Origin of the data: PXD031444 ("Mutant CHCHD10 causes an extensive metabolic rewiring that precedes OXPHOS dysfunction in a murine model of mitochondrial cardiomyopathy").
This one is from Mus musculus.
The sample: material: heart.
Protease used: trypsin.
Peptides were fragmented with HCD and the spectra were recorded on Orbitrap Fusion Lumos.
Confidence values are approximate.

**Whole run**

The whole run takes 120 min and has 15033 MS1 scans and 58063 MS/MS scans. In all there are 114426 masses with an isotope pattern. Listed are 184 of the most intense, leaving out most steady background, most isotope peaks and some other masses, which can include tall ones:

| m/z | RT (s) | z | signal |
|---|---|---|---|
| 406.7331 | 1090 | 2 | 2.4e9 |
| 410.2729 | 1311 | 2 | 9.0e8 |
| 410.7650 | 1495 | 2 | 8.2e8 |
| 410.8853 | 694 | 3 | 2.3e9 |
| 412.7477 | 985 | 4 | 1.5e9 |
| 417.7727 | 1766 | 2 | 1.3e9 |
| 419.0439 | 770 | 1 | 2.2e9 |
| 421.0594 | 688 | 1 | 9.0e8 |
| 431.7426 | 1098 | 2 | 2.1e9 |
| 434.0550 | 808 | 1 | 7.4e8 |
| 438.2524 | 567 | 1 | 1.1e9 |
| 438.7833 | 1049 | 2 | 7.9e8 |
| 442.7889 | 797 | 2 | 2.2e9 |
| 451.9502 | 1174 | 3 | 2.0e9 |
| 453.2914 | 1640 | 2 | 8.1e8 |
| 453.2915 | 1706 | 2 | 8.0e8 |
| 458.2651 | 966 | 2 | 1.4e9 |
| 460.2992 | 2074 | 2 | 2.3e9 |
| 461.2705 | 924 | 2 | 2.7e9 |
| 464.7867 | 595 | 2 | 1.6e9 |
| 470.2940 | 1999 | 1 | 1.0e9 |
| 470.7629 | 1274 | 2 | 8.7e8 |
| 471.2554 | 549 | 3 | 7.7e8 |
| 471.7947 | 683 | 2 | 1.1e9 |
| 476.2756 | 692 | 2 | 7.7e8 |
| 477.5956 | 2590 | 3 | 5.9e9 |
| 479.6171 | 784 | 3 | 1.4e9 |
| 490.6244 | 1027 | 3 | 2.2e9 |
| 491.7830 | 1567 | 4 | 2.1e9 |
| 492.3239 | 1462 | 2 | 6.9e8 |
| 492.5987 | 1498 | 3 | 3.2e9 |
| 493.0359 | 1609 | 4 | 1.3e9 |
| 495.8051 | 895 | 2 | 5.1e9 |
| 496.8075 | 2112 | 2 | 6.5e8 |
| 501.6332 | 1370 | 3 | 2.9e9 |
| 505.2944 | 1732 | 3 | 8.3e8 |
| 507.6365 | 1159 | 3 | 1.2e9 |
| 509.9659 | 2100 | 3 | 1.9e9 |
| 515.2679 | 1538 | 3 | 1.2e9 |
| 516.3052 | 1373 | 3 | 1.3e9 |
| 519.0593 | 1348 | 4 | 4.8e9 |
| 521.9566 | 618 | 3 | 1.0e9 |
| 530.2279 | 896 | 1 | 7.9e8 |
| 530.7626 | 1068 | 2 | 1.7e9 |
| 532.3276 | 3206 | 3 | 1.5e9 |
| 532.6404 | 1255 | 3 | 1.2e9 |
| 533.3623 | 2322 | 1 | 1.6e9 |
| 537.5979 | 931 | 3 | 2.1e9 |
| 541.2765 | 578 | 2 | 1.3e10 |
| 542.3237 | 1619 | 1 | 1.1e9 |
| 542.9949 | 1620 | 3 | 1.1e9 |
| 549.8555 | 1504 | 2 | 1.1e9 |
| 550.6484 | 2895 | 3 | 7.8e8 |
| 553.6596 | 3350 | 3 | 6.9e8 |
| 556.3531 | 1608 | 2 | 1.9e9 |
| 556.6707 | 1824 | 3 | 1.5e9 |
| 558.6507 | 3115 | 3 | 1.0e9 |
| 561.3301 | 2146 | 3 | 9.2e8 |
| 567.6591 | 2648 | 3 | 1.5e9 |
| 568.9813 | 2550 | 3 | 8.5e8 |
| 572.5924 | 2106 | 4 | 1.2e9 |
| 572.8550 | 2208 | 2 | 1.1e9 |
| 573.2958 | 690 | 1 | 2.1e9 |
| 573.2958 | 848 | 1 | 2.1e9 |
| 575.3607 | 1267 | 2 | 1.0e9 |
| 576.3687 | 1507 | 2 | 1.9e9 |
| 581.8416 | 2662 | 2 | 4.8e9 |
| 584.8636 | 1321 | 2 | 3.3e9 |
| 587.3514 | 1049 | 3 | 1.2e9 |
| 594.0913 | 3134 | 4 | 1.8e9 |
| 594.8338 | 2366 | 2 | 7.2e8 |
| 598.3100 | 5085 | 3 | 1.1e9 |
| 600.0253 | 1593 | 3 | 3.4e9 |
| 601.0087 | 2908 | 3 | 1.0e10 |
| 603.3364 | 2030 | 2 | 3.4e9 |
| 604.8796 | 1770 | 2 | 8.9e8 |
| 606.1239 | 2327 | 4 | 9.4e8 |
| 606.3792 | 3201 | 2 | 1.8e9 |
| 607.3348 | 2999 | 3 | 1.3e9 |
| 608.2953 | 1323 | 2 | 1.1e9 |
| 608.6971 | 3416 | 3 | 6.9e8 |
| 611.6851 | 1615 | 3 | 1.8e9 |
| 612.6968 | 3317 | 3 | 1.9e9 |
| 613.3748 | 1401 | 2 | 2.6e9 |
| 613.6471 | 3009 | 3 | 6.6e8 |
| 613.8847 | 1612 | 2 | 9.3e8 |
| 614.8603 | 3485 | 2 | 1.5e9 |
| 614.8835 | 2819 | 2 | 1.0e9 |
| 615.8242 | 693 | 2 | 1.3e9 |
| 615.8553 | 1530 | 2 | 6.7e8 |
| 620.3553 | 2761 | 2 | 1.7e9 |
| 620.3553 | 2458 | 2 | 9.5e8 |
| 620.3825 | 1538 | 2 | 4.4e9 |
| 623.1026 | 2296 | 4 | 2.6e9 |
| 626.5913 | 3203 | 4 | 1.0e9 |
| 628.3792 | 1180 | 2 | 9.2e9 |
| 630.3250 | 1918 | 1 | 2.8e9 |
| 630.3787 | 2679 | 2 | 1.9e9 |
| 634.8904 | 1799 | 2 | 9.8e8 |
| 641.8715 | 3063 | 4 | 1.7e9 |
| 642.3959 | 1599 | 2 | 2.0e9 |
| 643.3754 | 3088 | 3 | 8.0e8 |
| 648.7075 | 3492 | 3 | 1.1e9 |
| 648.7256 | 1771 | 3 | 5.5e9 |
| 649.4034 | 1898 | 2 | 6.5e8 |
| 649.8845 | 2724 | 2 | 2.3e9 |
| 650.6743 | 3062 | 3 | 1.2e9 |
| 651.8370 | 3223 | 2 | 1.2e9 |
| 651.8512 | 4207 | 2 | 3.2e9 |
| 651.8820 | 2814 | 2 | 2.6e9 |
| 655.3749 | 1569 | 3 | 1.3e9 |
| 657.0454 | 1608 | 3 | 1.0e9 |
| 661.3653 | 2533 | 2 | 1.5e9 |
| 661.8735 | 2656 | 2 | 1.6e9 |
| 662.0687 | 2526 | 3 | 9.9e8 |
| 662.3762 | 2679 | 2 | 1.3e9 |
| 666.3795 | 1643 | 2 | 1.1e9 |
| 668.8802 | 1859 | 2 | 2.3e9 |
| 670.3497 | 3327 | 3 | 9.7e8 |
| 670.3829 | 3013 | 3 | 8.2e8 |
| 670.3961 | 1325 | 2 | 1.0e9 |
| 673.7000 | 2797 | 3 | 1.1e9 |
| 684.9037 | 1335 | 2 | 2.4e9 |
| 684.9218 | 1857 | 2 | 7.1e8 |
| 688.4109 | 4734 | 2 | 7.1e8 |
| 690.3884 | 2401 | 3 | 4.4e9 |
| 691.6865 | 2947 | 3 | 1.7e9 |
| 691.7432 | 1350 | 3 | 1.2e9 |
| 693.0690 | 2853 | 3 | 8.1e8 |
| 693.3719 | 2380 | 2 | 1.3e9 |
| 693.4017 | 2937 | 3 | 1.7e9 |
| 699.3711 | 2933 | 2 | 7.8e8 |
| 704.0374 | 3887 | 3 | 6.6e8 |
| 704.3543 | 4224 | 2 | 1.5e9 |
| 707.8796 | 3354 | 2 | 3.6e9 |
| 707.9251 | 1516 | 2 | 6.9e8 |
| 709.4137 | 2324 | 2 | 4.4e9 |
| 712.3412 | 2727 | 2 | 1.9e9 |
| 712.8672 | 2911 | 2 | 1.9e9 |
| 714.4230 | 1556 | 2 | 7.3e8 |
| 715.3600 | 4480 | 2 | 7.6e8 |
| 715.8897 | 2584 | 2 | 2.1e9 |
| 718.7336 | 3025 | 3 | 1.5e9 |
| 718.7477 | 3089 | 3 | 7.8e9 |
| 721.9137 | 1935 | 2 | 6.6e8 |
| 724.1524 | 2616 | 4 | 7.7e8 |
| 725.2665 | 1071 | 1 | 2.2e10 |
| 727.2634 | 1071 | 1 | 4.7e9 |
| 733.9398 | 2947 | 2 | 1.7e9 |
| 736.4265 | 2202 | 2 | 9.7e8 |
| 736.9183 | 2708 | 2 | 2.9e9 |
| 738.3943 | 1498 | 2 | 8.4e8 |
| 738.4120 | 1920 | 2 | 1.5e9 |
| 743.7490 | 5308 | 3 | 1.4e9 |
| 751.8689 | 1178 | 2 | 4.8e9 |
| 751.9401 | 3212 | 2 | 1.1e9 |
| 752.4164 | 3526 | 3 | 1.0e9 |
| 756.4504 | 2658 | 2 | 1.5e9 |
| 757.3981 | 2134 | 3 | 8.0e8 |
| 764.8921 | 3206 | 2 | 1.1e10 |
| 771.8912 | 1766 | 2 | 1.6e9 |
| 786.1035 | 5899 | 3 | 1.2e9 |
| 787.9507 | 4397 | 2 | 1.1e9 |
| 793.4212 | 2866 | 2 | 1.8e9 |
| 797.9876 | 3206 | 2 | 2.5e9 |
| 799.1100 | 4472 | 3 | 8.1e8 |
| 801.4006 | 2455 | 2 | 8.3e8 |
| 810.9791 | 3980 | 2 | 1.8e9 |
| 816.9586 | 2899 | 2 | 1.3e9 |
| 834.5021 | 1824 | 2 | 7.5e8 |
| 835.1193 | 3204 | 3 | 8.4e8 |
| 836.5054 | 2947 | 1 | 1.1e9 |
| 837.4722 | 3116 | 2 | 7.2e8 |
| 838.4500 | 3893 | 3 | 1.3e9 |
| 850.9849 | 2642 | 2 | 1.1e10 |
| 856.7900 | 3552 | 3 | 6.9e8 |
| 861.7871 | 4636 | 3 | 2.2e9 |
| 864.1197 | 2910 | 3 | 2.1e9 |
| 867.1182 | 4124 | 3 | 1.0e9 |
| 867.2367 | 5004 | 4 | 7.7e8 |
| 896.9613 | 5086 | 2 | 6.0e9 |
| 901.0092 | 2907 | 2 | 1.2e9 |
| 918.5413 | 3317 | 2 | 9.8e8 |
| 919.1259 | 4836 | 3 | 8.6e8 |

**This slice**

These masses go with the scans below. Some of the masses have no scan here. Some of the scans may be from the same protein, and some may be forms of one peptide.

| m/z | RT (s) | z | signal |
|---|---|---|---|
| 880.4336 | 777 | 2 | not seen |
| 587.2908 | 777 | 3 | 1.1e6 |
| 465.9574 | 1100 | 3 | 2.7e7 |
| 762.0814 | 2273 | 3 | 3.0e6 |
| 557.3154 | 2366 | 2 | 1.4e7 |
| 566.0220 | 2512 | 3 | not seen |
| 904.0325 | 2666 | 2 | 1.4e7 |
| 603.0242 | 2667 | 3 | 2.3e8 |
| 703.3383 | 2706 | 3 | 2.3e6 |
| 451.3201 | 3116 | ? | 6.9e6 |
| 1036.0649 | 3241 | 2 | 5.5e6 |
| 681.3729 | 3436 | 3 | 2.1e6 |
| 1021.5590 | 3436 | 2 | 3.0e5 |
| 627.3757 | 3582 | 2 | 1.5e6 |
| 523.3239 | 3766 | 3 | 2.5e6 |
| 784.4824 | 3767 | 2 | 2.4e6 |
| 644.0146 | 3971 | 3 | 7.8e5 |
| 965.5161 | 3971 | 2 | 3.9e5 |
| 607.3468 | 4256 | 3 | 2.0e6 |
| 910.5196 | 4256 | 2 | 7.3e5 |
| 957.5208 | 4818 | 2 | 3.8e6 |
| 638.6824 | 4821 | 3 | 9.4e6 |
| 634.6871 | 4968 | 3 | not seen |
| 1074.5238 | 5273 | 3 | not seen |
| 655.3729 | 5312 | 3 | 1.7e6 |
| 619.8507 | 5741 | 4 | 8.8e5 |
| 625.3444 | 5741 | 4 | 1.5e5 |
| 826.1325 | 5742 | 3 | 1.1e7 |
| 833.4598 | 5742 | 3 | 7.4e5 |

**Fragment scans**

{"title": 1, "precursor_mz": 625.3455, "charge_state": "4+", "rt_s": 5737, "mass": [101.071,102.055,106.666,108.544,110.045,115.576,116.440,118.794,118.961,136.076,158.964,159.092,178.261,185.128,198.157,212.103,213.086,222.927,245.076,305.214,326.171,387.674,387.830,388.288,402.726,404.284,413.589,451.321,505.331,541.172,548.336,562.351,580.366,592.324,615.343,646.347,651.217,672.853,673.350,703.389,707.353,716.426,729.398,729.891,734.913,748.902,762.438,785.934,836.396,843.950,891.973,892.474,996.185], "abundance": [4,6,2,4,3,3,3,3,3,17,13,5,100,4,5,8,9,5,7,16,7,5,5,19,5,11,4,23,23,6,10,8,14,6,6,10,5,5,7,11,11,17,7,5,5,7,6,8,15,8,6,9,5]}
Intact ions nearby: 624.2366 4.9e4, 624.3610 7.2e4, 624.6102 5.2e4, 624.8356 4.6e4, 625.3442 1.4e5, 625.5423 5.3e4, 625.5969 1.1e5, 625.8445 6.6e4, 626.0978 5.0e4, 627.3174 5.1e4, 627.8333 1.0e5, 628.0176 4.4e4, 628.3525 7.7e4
Rank 1: (+304.21)-VTPNPDLLDLVQTADEK(+304.21) + a sodium ion in place of a proton (+21.982 Da) (site open) (good, 90%)
From: Synaptopodin (Synpo, Q8CC35)
Fragment annotation: imm(Q) = 101.071 | imm(E) = 102.055 | whole tag = 305.214 | internal-PDL = 326.171 | b1 = 404.284 | y1 = 451.321 | b2 = 505.331 | y2-H2O = 562.351 | y2 = 580.366 | y8++ = 615.343 | y9++ = 672.853 | y9++ iso1 = 673.350 | b4 = 716.426 | y10++ = 729.398 | y11++ = 785.934 | y13++ = 891.973 | y13++ iso1 = 892.474

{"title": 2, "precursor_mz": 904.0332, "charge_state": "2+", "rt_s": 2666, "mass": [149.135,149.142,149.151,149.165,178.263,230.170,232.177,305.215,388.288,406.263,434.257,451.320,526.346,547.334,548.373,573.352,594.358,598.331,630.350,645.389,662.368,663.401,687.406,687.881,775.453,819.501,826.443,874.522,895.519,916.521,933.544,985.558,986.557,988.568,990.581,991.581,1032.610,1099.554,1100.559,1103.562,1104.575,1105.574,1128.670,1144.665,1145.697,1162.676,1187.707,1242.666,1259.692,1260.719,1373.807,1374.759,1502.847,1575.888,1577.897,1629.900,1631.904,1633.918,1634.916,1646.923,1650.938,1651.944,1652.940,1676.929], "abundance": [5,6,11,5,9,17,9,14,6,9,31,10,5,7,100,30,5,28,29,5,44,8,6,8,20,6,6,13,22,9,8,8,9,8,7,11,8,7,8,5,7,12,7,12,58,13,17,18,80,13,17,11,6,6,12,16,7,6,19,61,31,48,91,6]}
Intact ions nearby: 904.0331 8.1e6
Rank 1: (+304.21)-EIDLVNRDPK(+304.21) (firm, 99%)
From: Caveolin-1 (Cav1, P49817) (or a close relative)
Fragment annotation: whole tag = 305.215 | a1 = 406.263 | b1 = 434.257 | y1 = 451.320 | y2 = 548.373 | y7++ = 573.352 | b8++ = 630.350 | y3-H2O = 645.389 | b3 = 662.368 | y3 = 663.401 | y9++ = 687.406 | b4 = 775.453 | y4 = 819.501 | b5 = 874.522 | prec-NH3++ = 895.519 | y5-NH3 = 916.521 | y5 = 933.544 | b6 = 988.568 | y6 = 1032.610 | y7-NH3 = 1128.670 | b7 = 1144.665 | y7 = 1145.697 | b8-NH3 = 1242.666 | b8 = 1259.692 | y8 = 1260.719 | y9 = 1373.807

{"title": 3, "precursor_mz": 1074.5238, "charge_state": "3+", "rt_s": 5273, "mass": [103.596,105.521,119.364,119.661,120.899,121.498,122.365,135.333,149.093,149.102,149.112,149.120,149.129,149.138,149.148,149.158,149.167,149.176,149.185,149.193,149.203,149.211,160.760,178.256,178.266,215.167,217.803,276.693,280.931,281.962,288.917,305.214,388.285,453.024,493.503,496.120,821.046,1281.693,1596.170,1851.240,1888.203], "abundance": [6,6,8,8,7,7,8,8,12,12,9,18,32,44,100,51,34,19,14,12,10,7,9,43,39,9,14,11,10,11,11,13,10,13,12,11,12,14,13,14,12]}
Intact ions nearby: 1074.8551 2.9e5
Rank 1: none found

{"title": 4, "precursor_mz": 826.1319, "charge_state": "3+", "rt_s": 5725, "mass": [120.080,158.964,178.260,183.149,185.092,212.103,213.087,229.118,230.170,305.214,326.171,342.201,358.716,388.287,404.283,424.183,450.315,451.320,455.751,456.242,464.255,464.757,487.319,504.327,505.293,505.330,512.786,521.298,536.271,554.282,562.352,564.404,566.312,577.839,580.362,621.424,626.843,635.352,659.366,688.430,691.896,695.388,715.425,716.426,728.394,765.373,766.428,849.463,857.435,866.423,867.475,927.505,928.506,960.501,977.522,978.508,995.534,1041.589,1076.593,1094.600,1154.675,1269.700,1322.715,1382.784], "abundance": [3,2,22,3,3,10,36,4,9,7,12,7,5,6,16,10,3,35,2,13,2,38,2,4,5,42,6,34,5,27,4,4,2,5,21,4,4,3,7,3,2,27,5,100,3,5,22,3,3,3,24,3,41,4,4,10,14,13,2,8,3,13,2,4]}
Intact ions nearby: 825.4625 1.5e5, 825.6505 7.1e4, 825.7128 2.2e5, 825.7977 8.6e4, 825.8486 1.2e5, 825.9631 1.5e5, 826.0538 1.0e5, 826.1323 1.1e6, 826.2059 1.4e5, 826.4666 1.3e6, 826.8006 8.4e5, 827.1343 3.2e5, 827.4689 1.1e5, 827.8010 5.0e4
Relative to scan 1, this peptide measures about 21.98 Da lighter. Shared peaks include scan 1's b1, b2, b4, y1 and y2.
Rank 1: (+304.21)-VTPNPDLLDLVQTADEK(+304.21) (firm, 99%)
From: Synaptopodin (Synpo, Q8CC35)
Fragment annotation: internal-PD-CO = 185.092 | internal-PN = 212.103 | internal-PD = 213.087 | internal-DL = 229.118 | whole tag = 305.214 | internal-PDL = 326.171 | internal-DLL = 342.201 | b1 = 404.283 | internal-PNPD = 424.183 | y1 = 451.320 | internal-DLVQ = 456.242 | b2-H2O = 487.319 | b2 = 505.330 | internal-PDLLD = 554.282 | y2-H2O = 562.352 | y2 = 580.362 | a4 = 688.430 | y3 = 695.388 | b4 = 716.426 | y4 = 766.428 | y5-H2O = 849.463 | y5 = 867.475 | b6 = 928.506 | y6-H2O = 977.522 | y6-NH3 = 978.508 | y6 = 995.534 | b7 = 1041.589 | y7-H2O = 1076.593 | y7 = 1094.600 | b8 = 1154.675 | b9 = 1269.700 | y9 = 1322.715 | b10 = 1382.784

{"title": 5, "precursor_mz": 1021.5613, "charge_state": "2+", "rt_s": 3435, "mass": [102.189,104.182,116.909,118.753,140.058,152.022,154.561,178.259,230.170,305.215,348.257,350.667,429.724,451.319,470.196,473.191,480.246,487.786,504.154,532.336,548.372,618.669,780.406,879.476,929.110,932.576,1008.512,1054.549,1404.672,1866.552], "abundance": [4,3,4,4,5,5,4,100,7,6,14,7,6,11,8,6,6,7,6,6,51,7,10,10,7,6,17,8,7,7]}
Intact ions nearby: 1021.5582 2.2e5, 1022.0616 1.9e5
Rank 1: (+304.21)-DSSSVVEWTQAPK(+304.21) (good, 85%)
From: TBC1 domain family member 15 (Tbc1d15, Q9CXF4)
Fragment annotation: whole tag = 305.215 | y1 = 451.319 | y2 = 548.372 | b5 = 780.406 | b6 = 879.476 | b7 = 1008.512

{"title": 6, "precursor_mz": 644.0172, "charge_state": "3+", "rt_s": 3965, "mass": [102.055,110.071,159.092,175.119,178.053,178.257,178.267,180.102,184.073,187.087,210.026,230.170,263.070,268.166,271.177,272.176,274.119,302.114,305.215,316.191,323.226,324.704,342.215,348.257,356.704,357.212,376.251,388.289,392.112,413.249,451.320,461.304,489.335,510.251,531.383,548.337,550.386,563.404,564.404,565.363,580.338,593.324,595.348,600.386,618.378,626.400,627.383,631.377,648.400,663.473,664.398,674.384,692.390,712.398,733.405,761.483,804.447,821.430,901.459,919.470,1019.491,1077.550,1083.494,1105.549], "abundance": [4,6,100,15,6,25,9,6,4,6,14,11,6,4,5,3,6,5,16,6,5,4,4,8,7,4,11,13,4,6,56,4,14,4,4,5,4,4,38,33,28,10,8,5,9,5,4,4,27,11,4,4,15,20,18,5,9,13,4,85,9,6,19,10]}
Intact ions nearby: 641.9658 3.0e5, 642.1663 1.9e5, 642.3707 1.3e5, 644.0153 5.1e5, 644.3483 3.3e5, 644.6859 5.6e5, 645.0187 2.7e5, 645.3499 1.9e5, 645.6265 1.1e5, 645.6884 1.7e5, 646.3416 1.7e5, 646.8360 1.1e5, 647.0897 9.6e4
Rank 1: (+304.21)-AIEDADWIM(+15.99)NK(+304.21) (good, 90%)
From: LYR motif-containing protein 9 (Lyrm9, Q3UN90)
Fragment annotation: imm(E) = 102.055 | imm(W) = 159.092 | internal-DW-CO = 274.119 | internal-DW = 302.114 | whole tag = 305.215 | y3-CH4SO++ = 324.704 | a1 = 348.257 | y3++ = 356.704 | b1 = 376.251 | y4++ = 413.249 | y1 = 451.320 | b2 = 489.335 | y2-NH3 = 548.337 | y2 = 565.363 | b3 = 618.378 | y3-CH4SO = 648.400 | y3 = 712.398 | b4 = 733.405 | y4-CH4SO = 761.483 | b5 = 804.447 | b6-H2O = 901.459 | b6 = 919.470 | a7 = 1077.550 | b7 = 1105.549

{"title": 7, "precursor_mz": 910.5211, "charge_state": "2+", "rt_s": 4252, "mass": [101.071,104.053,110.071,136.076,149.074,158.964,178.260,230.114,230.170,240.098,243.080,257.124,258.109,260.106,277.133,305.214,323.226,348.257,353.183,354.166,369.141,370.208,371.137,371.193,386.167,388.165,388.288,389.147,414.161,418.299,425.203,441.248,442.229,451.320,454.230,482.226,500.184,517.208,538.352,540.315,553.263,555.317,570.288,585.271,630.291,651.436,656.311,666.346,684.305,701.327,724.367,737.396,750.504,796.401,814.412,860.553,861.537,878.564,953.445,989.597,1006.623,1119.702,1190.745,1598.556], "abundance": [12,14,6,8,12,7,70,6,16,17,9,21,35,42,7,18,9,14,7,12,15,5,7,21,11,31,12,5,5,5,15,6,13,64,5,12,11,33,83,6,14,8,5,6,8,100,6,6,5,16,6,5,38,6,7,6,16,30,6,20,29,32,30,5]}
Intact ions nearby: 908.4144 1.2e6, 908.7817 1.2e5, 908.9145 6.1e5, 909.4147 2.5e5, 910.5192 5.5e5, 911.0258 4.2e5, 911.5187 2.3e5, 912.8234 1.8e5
Rank 1: MQQEIALQQVLSK(+304.21) (firm, 99%)
From: Mitochondrial calcium uniporter regulator 1 (Mcur1, Q9CXD6)
Fragment annotation: imm(Q) = 101.071 | imm(M) = 104.053 | internal-QE-CO = 230.114 | internal-QE-H2O = 240.098 | b2-NH3 = 243.080 | internal-QQ = 257.124 | internal-QE = 258.109 | b2 = 260.106 | whole tag = 305.214 | internal-QEI-H2O = 353.183 | internal-LQQ = 370.208 | b3-NH3 = 371.137 | internal-QEI = 371.193 | internal-QQE = 386.167 | b3 = 388.165 | internal-ALQQ = 441.248 | internal-QEIA = 442.229 | y1 = 451.320 | b4-NH3 = 500.184 | b4 = 517.208 | y2 = 538.352 | b5 = 630.291 | y3 = 651.436 | b6-NH3 = 684.305 | b6 = 701.327 | y4 = 750.504 | b7-H2O = 796.401 | b7 = 814.412 | y5-H2O = 860.553 | y5-NH3 = 861.537 | y5 = 878.564 | y6-NH3 = 989.597 | y6 = 1006.623 | y7 = 1119.702 | y8 = 1190.745

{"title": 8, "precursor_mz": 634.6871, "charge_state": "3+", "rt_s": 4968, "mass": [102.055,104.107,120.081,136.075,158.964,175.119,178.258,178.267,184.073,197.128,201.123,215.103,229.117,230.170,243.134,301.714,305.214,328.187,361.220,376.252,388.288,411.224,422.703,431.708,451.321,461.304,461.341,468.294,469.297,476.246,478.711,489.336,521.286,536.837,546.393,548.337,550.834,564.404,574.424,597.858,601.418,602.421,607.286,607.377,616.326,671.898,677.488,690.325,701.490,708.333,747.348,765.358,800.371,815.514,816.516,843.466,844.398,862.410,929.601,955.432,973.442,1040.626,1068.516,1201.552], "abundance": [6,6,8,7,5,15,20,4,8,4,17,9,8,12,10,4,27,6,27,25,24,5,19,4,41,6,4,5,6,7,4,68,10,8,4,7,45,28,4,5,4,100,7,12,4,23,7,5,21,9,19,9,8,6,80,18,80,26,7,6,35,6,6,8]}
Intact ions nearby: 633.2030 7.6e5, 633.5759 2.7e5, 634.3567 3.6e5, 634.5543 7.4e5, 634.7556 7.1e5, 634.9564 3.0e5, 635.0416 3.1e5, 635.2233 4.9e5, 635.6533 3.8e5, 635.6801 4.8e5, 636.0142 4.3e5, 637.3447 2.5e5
Rank 1: (+304.21)-AILVDLE(-18.01)PGTMDSVR (fair, 80%); alternatively (+304.21)-AILVDLEPGT(-18.01)MDSVR (speculative, 5%)
The fragments leave the site open.
From: Tubulin beta-5 chain (Tubb5, P99024) (or a close relative)
Fragment annotation (first sequence): y1 = 175.119 | internal-DL-CO = 201.123 | internal-VD = 215.103 | internal-DL = 229.117 | whole tag = 305.214 | internal-LVD = 328.187 | y3 = 361.220 | b1 = 376.252 | y8-H2O++ = 422.703 | y8++ = 431.708 | a2 = 461.341 | y4 = 476.246 | y9-NH3++ = 478.711 | b2 = 489.336 | a3 = 574.424 | b3 = 602.421 | y5 = 607.286 | y6-H2O = 690.325 | b4 = 701.490 | y6 = 708.333 | y7-H2O = 747.348 | y7 = 765.358 | b5 = 816.516 | y8-H2O = 844.398 | y8 = 862.410 | b6 = 929.601 | y9-H2O = 955.432 | y9 = 973.442 | b7 = 1040.626 | y10-H2O = 1068.516 | y11 = 1201.552

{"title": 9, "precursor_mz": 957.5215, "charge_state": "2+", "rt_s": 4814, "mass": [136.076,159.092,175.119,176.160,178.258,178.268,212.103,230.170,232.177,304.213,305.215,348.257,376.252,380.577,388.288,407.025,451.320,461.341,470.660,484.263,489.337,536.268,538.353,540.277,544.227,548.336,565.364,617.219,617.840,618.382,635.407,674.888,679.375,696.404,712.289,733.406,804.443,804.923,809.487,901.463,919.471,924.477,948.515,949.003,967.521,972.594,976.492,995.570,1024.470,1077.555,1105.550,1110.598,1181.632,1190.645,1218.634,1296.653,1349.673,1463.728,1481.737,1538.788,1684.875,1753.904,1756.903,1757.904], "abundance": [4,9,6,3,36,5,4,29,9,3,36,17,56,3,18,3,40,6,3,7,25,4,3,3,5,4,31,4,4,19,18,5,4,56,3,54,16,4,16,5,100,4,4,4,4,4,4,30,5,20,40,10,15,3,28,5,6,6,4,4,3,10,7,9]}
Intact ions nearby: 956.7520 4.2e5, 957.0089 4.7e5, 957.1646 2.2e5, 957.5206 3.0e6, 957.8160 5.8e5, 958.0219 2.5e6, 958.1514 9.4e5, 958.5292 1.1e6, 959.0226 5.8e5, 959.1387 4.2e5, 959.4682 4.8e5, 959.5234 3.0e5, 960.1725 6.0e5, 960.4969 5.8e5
Relative to scan 6, the neutral mass is about 16.00 Da lighter. Recurring here: that scan's b2, b3, b4, b5, b6, b7, y1 and y2. Shifted by that mass: scan 6's y3 to 696.404.
Rank 1: (+304.21)-AIEDADWIMNK(+304.21) (firm, 99%)
From: LYR motif-containing protein 9 (Lyrm9, Q3UN90)
Fragment annotation: imm(W) = 159.092 | whole tag = 305.215 | a1 = 348.257 | b1 = 376.252 | y1 = 451.320 | a2 = 461.341 | b2 = 489.337 | y2-NH3 = 548.336 | y2 = 565.364 | b3 = 618.382 | y3-NH3 = 679.375 | y3 = 696.404 | b4 = 733.406 | b5 = 804.443 | y4 = 809.487 | b6-H2O = 901.463 | b6 = 919.471 | prec-H2O++ = 948.515 | prec-NH3++ = 949.003 | y5 = 995.570 | a7 = 1077.555 | b7 = 1105.550 | y6 = 1110.598 | y7 = 1181.632 | a8 = 1190.645 | b8 = 1218.634 | y8 = 1296.653 | b9 = 1349.673 | b10 = 1463.728 | y10 = 1538.788

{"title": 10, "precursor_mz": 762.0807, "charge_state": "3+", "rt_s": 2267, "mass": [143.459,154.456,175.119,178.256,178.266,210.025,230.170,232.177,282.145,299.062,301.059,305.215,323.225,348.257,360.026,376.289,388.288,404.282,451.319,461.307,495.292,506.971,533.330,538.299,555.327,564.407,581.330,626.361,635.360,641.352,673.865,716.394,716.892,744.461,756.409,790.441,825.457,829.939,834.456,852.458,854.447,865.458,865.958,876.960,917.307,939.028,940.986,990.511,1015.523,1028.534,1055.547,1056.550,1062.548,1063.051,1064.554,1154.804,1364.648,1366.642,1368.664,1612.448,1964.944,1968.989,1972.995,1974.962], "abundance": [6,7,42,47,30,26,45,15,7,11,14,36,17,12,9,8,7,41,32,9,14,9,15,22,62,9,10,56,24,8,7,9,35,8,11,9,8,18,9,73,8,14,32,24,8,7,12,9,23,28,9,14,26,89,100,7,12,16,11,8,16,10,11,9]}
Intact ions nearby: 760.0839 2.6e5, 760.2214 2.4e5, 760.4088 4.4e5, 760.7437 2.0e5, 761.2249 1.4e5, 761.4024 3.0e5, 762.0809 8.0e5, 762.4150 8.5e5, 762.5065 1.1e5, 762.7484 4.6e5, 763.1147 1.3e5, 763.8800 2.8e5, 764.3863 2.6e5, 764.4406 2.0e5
Rank 1: (+304.21)-VEC(+57.02)GSK(+304.21)YPEAPPSVR (firm, 99%)
From: Ubiquitin-conjugating enzyme E2 variant 2 (Ube2v2, Q9D2M8)
Fragment annotation: y1 = 175.119 | internal-PPS = 282.145 | whole tag = 305.215 | a1 = 376.289 | b1 = 404.282 | b2 = 533.330 | y5-NH3 = 538.299 | y5 = 555.327 | y6 = 626.361 | b6++ = 635.360 | b7++ = 716.892 | prec-NH3+++ = 756.409 | b9++ = 829.939 | y8 = 852.458 | b10++ = 865.458 | y14++ = 940.986 | y9 = 1015.523

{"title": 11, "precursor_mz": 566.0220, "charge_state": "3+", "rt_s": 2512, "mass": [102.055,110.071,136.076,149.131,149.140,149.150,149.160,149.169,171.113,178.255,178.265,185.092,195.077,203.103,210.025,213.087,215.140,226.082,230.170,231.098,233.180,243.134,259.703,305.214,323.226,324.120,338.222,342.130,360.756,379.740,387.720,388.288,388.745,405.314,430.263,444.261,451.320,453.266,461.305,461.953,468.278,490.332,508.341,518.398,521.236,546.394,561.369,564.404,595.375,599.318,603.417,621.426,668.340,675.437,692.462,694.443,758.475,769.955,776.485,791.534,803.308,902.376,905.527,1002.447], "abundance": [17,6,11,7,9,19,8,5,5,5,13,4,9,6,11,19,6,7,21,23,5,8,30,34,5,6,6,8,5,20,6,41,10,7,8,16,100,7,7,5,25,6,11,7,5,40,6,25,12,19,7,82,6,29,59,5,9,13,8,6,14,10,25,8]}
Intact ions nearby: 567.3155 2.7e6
Rank 1: K(+304.21)IETEVAGLK(+304.21) (good, 95%)
From: Mitochondrial calcium uniporter regulator 1 (Mcur1, Q9CXD6)
Fragment annotation: imm(E) = 102.055 | internal-VA = 171.113 | internal-ET-CO = 203.103 | internal-ET-H2O = 213.087 | internal-IE-CO = 215.140 | internal-ET = 231.098 | internal-IE = 243.134 | whole tag = 305.214 | b3++ = 338.222 | b4-H2O++ = 379.740 | b4++ = 388.745 | a1 = 405.314 | b5-H2O++ = 444.261 | y1 = 451.320 | b5++ = 453.266 | a2 = 518.398 | b2 = 546.394 | y2 = 564.404 | y3-H2O = 603.417 | y3 = 621.426 | b3 = 675.437 | y4 = 692.462 | b4-H2O = 758.475 | b4 = 776.485 | y5 = 791.534 | b5 = 905.527

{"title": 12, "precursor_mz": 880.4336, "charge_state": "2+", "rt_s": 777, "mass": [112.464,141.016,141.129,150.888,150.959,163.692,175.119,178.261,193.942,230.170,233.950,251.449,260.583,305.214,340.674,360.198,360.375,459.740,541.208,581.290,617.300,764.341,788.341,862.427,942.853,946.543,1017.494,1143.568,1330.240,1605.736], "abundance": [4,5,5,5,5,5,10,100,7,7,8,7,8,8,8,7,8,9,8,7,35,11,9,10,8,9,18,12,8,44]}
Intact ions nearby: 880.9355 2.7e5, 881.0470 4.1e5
Rank 1: (+304.21)-GHEDTIADQEANR (good, 90%)
From: Serum amyloid A-1 protein (Saa1, P05366)
Fragment annotation: y1 = 175.119 | whole tag = 305.214 | y3 = 360.198 | y5 = 617.300 | y9 = 1017.494 | b8 = 1143.568

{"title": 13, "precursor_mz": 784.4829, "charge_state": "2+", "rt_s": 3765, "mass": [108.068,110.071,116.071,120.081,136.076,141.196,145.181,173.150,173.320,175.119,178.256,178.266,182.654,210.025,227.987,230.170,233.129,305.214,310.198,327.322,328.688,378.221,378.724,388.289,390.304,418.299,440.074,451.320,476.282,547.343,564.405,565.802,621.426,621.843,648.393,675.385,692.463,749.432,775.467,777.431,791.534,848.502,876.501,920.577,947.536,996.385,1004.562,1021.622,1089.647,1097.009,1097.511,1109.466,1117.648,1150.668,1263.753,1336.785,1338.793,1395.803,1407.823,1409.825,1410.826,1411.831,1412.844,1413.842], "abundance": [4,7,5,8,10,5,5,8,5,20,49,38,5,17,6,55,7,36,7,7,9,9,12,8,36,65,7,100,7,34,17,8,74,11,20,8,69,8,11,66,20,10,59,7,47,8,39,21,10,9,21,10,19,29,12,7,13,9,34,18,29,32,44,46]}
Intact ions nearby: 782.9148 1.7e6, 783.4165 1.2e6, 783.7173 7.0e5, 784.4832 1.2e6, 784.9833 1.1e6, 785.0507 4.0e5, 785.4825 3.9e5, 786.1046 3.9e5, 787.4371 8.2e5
Compared with scan 11, this peptide measures about 128.09 Da lighter. The peaks in common include scan 11's y1, y2, y3, y4 and y5. Moved by the same mass: that scan's b2 to 418.299 (b1 here), b3 to 547.343 (b2 here), b4 to 648.393 (b3 here), b5 to 777.431 (b4 here).
Rank 1: (+304.21)-IETEVAGLK(+304.21) (firm, 99%)
From: Mitochondrial calcium uniporter regulator 1 (Mcur1, Q9CXD6)
Fragment annotation: whole tag = 305.214 | a1 = 390.304 | b1 = 418.299 | y1 = 451.320 | b2 = 547.343 | y2 = 564.405 | y3 = 621.426 | b3 = 648.393 | y4 = 692.463 | prec-H2O++ = 775.467 | b4 = 777.431 | y5 = 791.534 | a5 = 848.502 | b5 = 876.501 | y6 = 920.577 | b6 = 947.536 | b7 = 1004.562 | y7 = 1021.622 | a8 = 1089.647 | b8 = 1117.648 | y8 = 1150.668

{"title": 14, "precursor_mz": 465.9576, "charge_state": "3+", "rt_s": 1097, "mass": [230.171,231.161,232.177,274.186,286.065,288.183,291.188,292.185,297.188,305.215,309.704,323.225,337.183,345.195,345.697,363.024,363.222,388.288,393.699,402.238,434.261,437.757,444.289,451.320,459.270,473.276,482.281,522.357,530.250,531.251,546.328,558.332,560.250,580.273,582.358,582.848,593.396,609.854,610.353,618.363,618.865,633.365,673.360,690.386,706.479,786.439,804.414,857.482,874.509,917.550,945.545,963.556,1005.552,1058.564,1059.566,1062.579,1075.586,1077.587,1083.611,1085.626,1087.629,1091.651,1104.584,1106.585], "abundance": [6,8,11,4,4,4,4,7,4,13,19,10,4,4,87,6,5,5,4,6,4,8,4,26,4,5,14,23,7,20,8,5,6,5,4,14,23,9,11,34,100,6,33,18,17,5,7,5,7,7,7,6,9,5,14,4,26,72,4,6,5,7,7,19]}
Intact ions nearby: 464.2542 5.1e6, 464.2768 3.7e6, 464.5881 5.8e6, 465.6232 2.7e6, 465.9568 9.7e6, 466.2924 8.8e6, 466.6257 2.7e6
Rank 1: no confident match

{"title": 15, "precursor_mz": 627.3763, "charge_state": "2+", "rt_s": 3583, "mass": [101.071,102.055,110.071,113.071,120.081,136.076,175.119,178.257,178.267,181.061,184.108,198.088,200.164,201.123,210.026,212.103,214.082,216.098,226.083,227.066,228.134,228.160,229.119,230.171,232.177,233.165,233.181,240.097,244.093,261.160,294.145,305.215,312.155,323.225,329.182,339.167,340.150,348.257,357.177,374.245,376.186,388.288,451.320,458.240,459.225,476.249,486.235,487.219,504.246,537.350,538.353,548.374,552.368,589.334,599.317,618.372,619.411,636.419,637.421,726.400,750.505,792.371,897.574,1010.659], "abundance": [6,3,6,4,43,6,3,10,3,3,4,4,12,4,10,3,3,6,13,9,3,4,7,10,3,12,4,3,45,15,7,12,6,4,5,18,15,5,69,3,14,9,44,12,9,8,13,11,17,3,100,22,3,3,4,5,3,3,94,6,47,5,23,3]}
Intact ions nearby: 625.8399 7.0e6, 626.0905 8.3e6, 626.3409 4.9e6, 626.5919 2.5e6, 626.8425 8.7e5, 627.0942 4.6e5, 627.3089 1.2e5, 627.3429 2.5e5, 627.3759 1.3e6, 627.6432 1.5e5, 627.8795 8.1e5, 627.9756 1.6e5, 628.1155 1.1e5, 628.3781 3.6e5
Rank 1: QDLFIVSK(+304.21) (firm, 99%)
From: Aldo-keto reductase family 1 member B1 (Akr1b1, P45376)
Fragment annotation: a1 = 101.071 | imm(F) = 120.081 | internal-DL-CO = 201.123 | a2 = 216.098 | b2-H2O = 226.083 | b2-NH3 = 227.066 | internal-DL = 229.119 | internal-LF-CO = 233.165 | b2 = 244.093 | internal-LF = 261.160 | whole tag = 305.215 | a3 = 329.182 | b3-H2O = 339.167 | b3-NH3 = 340.150 | b3 = 357.177 | internal-LFI = 374.245 | internal-DLF = 376.186 | y1 = 451.320 | a4 = 476.249 | b4-H2O = 486.235 | b4-NH3 = 487.219 | b4 = 504.246 | y2 = 538.353 | b5-H2O = 599.317 | prec-H2O++ = 618.372 | y3-H2O = 619.411 | y3 = 637.421 | y4 = 750.505 | y5 = 897.574 | y6 = 1010.659

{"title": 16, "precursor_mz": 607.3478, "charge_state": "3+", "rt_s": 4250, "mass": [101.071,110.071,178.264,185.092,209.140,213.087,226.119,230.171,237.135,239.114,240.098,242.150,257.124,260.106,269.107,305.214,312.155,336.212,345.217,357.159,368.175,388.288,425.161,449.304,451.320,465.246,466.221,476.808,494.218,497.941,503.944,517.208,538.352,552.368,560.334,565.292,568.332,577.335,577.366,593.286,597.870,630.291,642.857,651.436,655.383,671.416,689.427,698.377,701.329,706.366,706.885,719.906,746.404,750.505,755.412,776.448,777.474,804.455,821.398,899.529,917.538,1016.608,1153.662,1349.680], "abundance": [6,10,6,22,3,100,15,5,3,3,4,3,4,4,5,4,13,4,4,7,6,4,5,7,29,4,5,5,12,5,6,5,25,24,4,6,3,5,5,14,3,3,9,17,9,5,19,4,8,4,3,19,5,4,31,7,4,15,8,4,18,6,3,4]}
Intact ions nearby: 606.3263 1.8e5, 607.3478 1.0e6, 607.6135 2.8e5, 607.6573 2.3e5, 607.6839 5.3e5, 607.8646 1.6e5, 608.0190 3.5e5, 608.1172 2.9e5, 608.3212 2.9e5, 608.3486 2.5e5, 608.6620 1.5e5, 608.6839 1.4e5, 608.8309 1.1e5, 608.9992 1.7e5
The same neutral mass as scan 7, at another charge and at about the same time. Recurring here: scan 7's b2, b4, b5, b6, y1, y2, y3 and y4.
Rank 1: MQQEIALQQVLSK(+304.21) (firm, 99%)
From: Mitochondrial calcium uniporter regulator 1 (Mcur1, Q9CXD6)
Fragment annotation: imm(Q) = 101.071 | b2 = 260.106 | whole tag = 305.214 | y1 = 451.320 | b4 = 517.208 | y2 = 538.352 | b5 = 630.291 | y3 = 651.436 | b6 = 701.329 | y4 = 750.505

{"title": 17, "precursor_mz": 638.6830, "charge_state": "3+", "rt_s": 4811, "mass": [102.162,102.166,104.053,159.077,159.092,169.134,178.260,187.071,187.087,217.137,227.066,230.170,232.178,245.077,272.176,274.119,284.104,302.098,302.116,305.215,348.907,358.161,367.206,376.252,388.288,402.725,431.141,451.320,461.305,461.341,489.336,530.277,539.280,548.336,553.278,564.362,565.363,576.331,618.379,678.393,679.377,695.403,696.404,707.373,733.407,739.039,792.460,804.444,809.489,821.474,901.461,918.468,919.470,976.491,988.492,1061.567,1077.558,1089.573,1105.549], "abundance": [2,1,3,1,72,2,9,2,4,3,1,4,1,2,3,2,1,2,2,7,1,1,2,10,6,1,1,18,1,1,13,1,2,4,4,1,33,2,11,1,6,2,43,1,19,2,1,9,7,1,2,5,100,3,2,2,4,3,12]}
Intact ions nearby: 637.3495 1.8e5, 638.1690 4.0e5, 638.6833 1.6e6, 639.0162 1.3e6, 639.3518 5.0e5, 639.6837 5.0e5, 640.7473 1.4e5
Same neutral mass as scan 9, at another charge and at about the same time. The peaks in common include that scan's b4, b5, b6, b7, y1, y2, y3 and y4.
Rank 1: (+304.21)-AIEDADWIMNK(+304.21) (firm, 99%)
From: LYR motif-containing protein 9 (Lyrm9, Q3UN90)
Fragment annotation: imm(M) = 104.053 | internal-DA-CO = 159.077 | imm(W) = 159.092 | internal-DA = 187.071 | internal-ED-H2O = 227.066 | internal-ED = 245.077 | internal-DW-CO = 274.119 | internal-DAD = 302.098 | internal-DW = 302.116 | whole tag = 305.215 | internal-IED = 358.161 | b1 = 376.252 | internal-EDAD = 431.141 | y1 = 451.320 | a2 = 461.341 | b2 = 489.336 | y2-NH3 = 548.336 | y2 = 565.363 | b3 = 618.379 | y3-H2O = 678.393 | y3-NH3 = 679.377 | y3 = 696.404 | b4 = 733.407 | y4-NH3 = 792.460 | b5 = 804.444 | y4 = 809.489 | b6-H2O = 901.461 | b6 = 919.470 | a7 = 1077.558 | b7 = 1105.549

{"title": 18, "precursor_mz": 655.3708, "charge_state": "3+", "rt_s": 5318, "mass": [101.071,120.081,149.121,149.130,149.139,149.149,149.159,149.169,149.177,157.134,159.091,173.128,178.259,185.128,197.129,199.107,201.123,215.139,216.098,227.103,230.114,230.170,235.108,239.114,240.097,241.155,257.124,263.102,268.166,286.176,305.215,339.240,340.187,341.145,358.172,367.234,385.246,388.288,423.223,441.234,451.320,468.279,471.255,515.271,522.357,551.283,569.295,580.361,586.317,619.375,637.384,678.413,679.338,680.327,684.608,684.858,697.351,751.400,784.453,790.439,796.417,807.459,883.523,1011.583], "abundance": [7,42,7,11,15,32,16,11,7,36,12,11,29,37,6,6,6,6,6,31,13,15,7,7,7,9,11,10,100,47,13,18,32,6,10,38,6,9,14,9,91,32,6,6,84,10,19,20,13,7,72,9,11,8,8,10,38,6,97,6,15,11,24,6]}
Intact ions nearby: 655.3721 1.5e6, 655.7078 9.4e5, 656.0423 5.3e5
Rank 1: ALTVPELTQQVFDAK(+304.21) (firm, 99%)
From: Tubulin beta-5 chain (Tubb5, P99024)
Fragment annotation: imm(Q) = 101.071 | imm(F) = 120.081 | a2 = 157.134 | internal-TV-CO = 173.128 | b2 = 185.128 | internal-VP = 197.129 | internal-PE-CO = 199.107 | internal-TV = 201.123 | internal-LT = 215.139 | internal-PE = 227.103 | internal-TQ = 230.114 | internal-FD-CO = 235.108 | internal-QQ = 257.124 | internal-FD = 263.102 | b3-H2O = 268.166 | b3 = 286.176 | whole tag = 305.215 | internal-PEL = 340.187 | internal-TQQ = 358.172 | b4-H2O = 367.234 | b4 = 385.246 | internal-PELT = 441.234 | y1 = 451.320 | internal-LTQQ = 471.255 | y2 = 522.357 | internal-PELTQ = 569.295 | y3-H2O = 619.375 | y3 = 637.384 | internal-PELTQQ = 697.351 | y4 = 784.453 | y11++ = 790.439 | b8-H2O = 807.459 | y5 = 883.523 | y6 = 1011.583

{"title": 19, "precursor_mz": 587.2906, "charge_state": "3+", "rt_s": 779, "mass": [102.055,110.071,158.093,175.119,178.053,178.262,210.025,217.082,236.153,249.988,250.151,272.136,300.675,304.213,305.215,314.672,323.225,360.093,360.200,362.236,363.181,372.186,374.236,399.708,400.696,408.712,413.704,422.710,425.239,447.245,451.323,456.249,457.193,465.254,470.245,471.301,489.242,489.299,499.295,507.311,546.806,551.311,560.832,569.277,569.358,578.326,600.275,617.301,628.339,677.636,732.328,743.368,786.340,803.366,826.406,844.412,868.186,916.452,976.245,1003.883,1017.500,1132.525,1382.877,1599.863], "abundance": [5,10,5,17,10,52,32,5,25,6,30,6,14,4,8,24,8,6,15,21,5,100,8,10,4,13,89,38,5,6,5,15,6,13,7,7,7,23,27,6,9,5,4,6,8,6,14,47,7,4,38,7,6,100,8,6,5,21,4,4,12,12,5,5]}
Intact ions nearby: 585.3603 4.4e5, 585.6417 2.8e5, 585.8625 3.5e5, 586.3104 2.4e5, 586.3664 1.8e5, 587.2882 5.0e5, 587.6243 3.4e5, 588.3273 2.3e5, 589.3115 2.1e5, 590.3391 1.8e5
The same neutral mass as scan 12, at another charge and at about the same time. Shared peaks include that scan's y1, y3, y5 and y9.
Rank 1: (+304.21)-GHEDTIADQEANR (firm, 99%)
From: Serum amyloid A-1 protein (Saa1, P05366)
Fragment annotation: imm(E) = 102.055 | imm(H) = 110.071 | y1-NH3 = 158.093 | y1 = 175.119 | internal-DT = 217.082 | b2++ = 250.151 | y2-NH3 = 272.136 | whole tag = 305.215 | b3++ = 314.672 | y3 = 360.200 | b1 = 362.236 | b4-H2O++ = 363.181 | b4++ = 372.186 | b5-H2O++ = 413.704 | b5++ = 422.710 | b6-H2O++ = 470.245 | a2 = 471.301 | y4 = 489.242 | b2 = 499.295 | y5-NH3 = 600.275 | y5 = 617.301 | b3 = 628.339 | y6 = 732.328 | b4 = 743.368 | y7-NH3 = 786.340 | y7 = 803.366 | b5-H2O = 826.406 | b5 = 844.412 | y8 = 916.452 | y9 = 1017.500 | y10 = 1132.525

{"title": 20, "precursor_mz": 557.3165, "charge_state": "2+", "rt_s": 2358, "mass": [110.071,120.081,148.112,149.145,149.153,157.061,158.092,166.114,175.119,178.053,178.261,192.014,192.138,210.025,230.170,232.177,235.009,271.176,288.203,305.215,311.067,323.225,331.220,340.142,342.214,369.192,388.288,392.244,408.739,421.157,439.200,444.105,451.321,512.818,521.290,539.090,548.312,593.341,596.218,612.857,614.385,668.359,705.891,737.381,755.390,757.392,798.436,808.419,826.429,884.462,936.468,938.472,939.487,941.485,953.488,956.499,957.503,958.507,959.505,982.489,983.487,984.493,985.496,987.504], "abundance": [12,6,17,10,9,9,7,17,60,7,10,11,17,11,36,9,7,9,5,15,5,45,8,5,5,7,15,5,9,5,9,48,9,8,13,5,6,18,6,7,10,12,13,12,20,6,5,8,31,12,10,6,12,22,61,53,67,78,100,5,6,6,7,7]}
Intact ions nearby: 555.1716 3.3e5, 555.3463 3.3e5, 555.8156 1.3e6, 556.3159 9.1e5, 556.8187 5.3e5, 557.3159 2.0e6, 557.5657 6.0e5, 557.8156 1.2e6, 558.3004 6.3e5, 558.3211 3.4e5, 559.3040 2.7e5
Rank 1: (+304.21)-SEFSALR (firm, 99%)
From: Mitochondrial calcium uniporter regulator 1 (Mcur1, Q9CXD6)
Fragment annotation: imm(F) = 120.081 | y1-NH3 = 158.092 | y1 = 175.119 | y2-NH3 = 271.176 | y2 = 288.203 | whole tag = 305.215 | y3-NH3 = 342.214 | b1 = 392.244 | b2 = 521.290 | prec-H2O++ = 548.312 | y5 = 593.341 | b3 = 668.359 | b4-H2O = 737.381 | b4 = 755.390 | a5 = 798.436 | b5-H2O = 808.419 | b5 = 826.429

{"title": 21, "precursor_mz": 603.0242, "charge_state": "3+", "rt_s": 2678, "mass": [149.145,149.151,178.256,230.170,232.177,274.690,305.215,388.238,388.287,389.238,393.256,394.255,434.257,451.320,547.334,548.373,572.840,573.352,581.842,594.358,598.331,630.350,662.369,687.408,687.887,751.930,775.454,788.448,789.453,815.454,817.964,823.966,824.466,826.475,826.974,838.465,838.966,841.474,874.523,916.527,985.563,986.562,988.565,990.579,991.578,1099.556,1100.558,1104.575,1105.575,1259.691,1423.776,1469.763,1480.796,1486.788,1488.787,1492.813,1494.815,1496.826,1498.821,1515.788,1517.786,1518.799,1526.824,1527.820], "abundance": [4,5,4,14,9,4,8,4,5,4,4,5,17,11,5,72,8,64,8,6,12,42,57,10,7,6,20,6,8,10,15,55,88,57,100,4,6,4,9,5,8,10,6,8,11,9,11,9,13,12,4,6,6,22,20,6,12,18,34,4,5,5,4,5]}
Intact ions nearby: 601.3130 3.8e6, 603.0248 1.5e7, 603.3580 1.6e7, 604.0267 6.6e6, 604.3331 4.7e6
Same neutral mass as scan 2, in a different charge state and at about the same time. The peaks in common include scan 2's b5, b6, b8, b8++, y1, y2, y7++ and y9++.
Rank 1: (+304.21)-EIDLVNRDPK(+304.21) (firm, 99%)
From: Caveolin-1 (Cav1, P49817) (or a close relative)
Fragment annotation: y2++ = 274.690 | whole tag = 305.215 | b1 = 434.257 | y1 = 451.320 | y2 = 548.373 | b7++ = 572.840 | y7++ = 573.352 | b8++ = 630.350 | b3 = 662.369 | y9++ = 687.408 | b4 = 775.454 | b5 = 874.523 | y5-NH3 = 916.527 | b6 = 988.565 | b8 = 1259.691

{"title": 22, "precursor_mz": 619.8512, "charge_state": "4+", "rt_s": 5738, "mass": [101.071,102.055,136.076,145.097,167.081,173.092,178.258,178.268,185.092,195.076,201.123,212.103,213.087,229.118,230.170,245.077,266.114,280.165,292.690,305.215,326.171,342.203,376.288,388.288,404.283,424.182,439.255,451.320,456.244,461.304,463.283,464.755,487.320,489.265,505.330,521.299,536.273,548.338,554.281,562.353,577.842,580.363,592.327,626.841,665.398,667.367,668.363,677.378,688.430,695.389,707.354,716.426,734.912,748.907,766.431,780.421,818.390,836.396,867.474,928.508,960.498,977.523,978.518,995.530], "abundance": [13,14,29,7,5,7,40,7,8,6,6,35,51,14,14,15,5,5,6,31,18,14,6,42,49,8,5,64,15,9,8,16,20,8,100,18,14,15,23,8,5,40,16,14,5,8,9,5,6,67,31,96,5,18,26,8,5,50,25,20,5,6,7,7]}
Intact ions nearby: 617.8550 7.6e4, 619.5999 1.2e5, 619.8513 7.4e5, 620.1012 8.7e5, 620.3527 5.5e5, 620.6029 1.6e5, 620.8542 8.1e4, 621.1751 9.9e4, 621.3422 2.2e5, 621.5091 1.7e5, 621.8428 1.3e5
Same neutral mass as scan 4, in a different charge state and at about the same time. The peaks in common include that scan's b4, b6, y1, y2, y3, y4, y5 and y6.
Rank 1: (+304.21)-VTPNPDLLDLVQTADEK(+304.21) (firm, 99%)
From: Synaptopodin (Synpo, Q8CC35)
Fragment annotation: imm(Q) = 101.071 | imm(E) = 102.055 | internal-TA-CO = 145.097 | internal-TA = 173.092 | internal-PD-CO = 185.092 | internal-DL-CO = 201.123 | internal-PN = 212.103 | internal-PD = 213.087 | internal-DL = 229.118 | internal-DE = 245.077 | whole tag = 305.215 | internal-PDL = 326.171 | internal-DLL = 342.203 | a1 = 376.288 | b1 = 404.283 | internal-PNPD = 424.182 | internal-PDLL = 439.255 | y1 = 451.320 | internal-DLVQ = 456.244 | b2-H2O = 487.320 | y6-H2O++ = 489.265 | b2 = 505.330 | internal-PDLLD = 554.281 | y2-H2O = 562.353 | y2 = 580.363 | internal-PDLLDL = 667.367 | y3-H2O = 677.378 | a4 = 688.430 | y3 = 695.389 | b4 = 716.426 | y4 = 766.431 | y5 = 867.474 | b6 = 928.508 | y6-H2O = 977.523 | y6-H2O iso1 = 978.518 | y6 = 995.530

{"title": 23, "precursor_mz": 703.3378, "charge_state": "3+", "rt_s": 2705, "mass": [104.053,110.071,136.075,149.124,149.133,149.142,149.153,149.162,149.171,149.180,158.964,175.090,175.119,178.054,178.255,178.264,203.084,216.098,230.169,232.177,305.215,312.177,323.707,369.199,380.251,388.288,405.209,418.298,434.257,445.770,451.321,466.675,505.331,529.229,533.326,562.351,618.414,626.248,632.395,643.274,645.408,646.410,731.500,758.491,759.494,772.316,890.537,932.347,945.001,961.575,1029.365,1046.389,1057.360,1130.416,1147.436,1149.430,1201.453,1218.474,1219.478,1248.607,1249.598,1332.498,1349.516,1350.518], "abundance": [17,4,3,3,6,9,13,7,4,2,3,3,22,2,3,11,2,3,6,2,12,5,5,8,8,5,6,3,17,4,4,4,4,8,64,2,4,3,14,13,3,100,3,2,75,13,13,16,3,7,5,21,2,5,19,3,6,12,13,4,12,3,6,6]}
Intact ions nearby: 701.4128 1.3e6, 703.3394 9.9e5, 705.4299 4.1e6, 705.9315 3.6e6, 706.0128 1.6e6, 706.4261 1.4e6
Rank 1: (+304.21)-EVIIMATNC(+57.02)ENC(+57.02)GHR (firm, 99%)
From: Zinc finger protein ZPR1 (Zpr1, Q62384)
Fragment annotation: imm(M) = 104.053 | imm(H) = 110.071 | internal-MA-CO = 175.090 | y1 = 175.119 | internal-MA = 203.084 | internal-TN = 216.098 | whole tag = 305.215 | y2 = 312.177 | y3 = 369.199 | b1 = 434.257 | y7++ = 466.675 | a2 = 505.331 | y4 = 529.229 | b2 = 533.326 | a3 = 618.414 | y5-NH3 = 626.248 | y5 = 643.274 | b3 = 646.410 | a4 = 731.500 | b4 = 759.494 | y6 = 772.316 | b5 = 890.537 | y7 = 932.347 | b6 = 961.575 | y8-NH3 = 1029.365 | y8 = 1046.389 | y9-NH3 = 1130.416 | y9 = 1147.436 | y10-NH3 = 1201.453 | y10 = 1218.474 | y10 iso1 = 1219.478 | y11-NH3 = 1332.498 | y11 = 1349.516 | y11 iso1 = 1350.518

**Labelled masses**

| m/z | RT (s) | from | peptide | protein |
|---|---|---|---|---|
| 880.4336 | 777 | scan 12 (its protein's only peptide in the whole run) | (+304.21)-GHEDTIADQEANR | Saa1 (rests on one peptide) |
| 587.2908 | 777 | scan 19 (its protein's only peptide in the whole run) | (+304.21)-GHEDTIADQEANR | Saa1 (rests on one peptide) |
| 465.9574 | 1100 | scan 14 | unknown | - |
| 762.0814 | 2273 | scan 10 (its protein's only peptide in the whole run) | (+304.21)-VEC(+57.02)GSK(+304.21)YPEAPPSVR | Ube2v2 (rests on one peptide) |
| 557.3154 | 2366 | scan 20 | (+304.21)-SEFSALR | Mcur1 |
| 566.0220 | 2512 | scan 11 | K(+304.21)IETEVAGLK(+304.21) | Mcur1 |
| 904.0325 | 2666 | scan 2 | (+304.21)-EIDLVNRDPK(+304.21) | Cav1 (or a close relative) |
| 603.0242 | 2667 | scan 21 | (+304.21)-EIDLVNRDPK(+304.21) | Cav1 (or a close relative) |
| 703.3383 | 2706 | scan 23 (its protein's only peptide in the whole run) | (+304.21)-EVIIMATNC(+57.02)ENC(+57.02)GHR | Zpr1 (rests on one peptide) |
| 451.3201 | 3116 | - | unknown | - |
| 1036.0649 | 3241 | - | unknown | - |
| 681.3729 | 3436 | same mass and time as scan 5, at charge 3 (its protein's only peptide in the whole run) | (+304.21)-DSSSVVEWTQAPK(+304.21) | Tbc1d15 (rests on one peptide) |
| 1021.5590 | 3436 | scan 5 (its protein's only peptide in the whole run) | (+304.21)-DSSSVVEWTQAPK(+304.21) | Tbc1d15 (rests on one peptide) |
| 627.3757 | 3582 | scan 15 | QDLFIVSK(+304.21) | Akr1b1 |
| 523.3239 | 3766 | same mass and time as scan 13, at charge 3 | (+304.21)-IETEVAGLK(+304.21) | Mcur1 |
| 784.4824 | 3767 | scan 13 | (+304.21)-IETEVAGLK(+304.21) | Mcur1 |
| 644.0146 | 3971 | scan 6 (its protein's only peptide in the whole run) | (+304.21)-AIEDADWIM(+15.99)NK(+304.21) | Lyrm9 (rests on one peptide) |
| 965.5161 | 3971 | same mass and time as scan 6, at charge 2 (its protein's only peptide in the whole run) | (+304.21)-AIEDADWIM(+15.99)NK(+304.21) | Lyrm9 (rests on one peptide) |
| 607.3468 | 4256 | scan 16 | MQQEIALQQVLSK(+304.21) | Mcur1 |
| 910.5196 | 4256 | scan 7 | MQQEIALQQVLSK(+304.21) | Mcur1 |
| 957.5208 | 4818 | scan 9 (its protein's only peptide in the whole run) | (+304.21)-AIEDADWIMNK(+304.21) | Lyrm9 (rests on one peptide) |
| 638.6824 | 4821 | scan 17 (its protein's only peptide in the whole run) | (+304.21)-AIEDADWIMNK(+304.21) | Lyrm9 (rests on one peptide) |
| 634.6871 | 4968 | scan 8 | (+304.21)-AILVDLE(-18.01)PGTMDSVR (site uncertain) | Tubb5 (or a close relative) |
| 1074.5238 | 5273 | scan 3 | unknown | - |
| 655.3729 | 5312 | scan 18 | ALTVPELTQQVFDAK(+304.21) | Tubb5 |
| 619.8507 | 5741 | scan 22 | (+304.21)-VTPNPDLLDLVQTADEK(+304.21) | Synpo |
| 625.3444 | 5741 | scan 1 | (+304.21)-VTPNPDLLDLVQTADEK(+304.21) + a sodium ion in place of a proton (+21.982 Da) (site open) | Synpo |
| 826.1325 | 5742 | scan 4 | (+304.21)-VTPNPDLLDLVQTADEK(+304.21) | Synpo |
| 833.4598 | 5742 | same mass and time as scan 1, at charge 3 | (+304.21)-VTPNPDLLDLVQTADEK(+304.21) + a sodium ion in place of a proton (+21.982 Da) (site open) | Synpo |

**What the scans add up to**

- Scans 7, 11, 13, 16 and 20: 4 peptides of Mitochondrial calcium uniporter regulator 1 (Mcur1, Q9CXD6). These scans cover residues 192-204, 218-224 and 298-307 of its 340 residues.
- Scans 8 and 18: 2 peptides of Tubulin beta-5 chain (Tubb5, P99024). These scans cover residues 63-77 and 283-297 of its 444 residues. 1 of the peptides could also come from a close relative.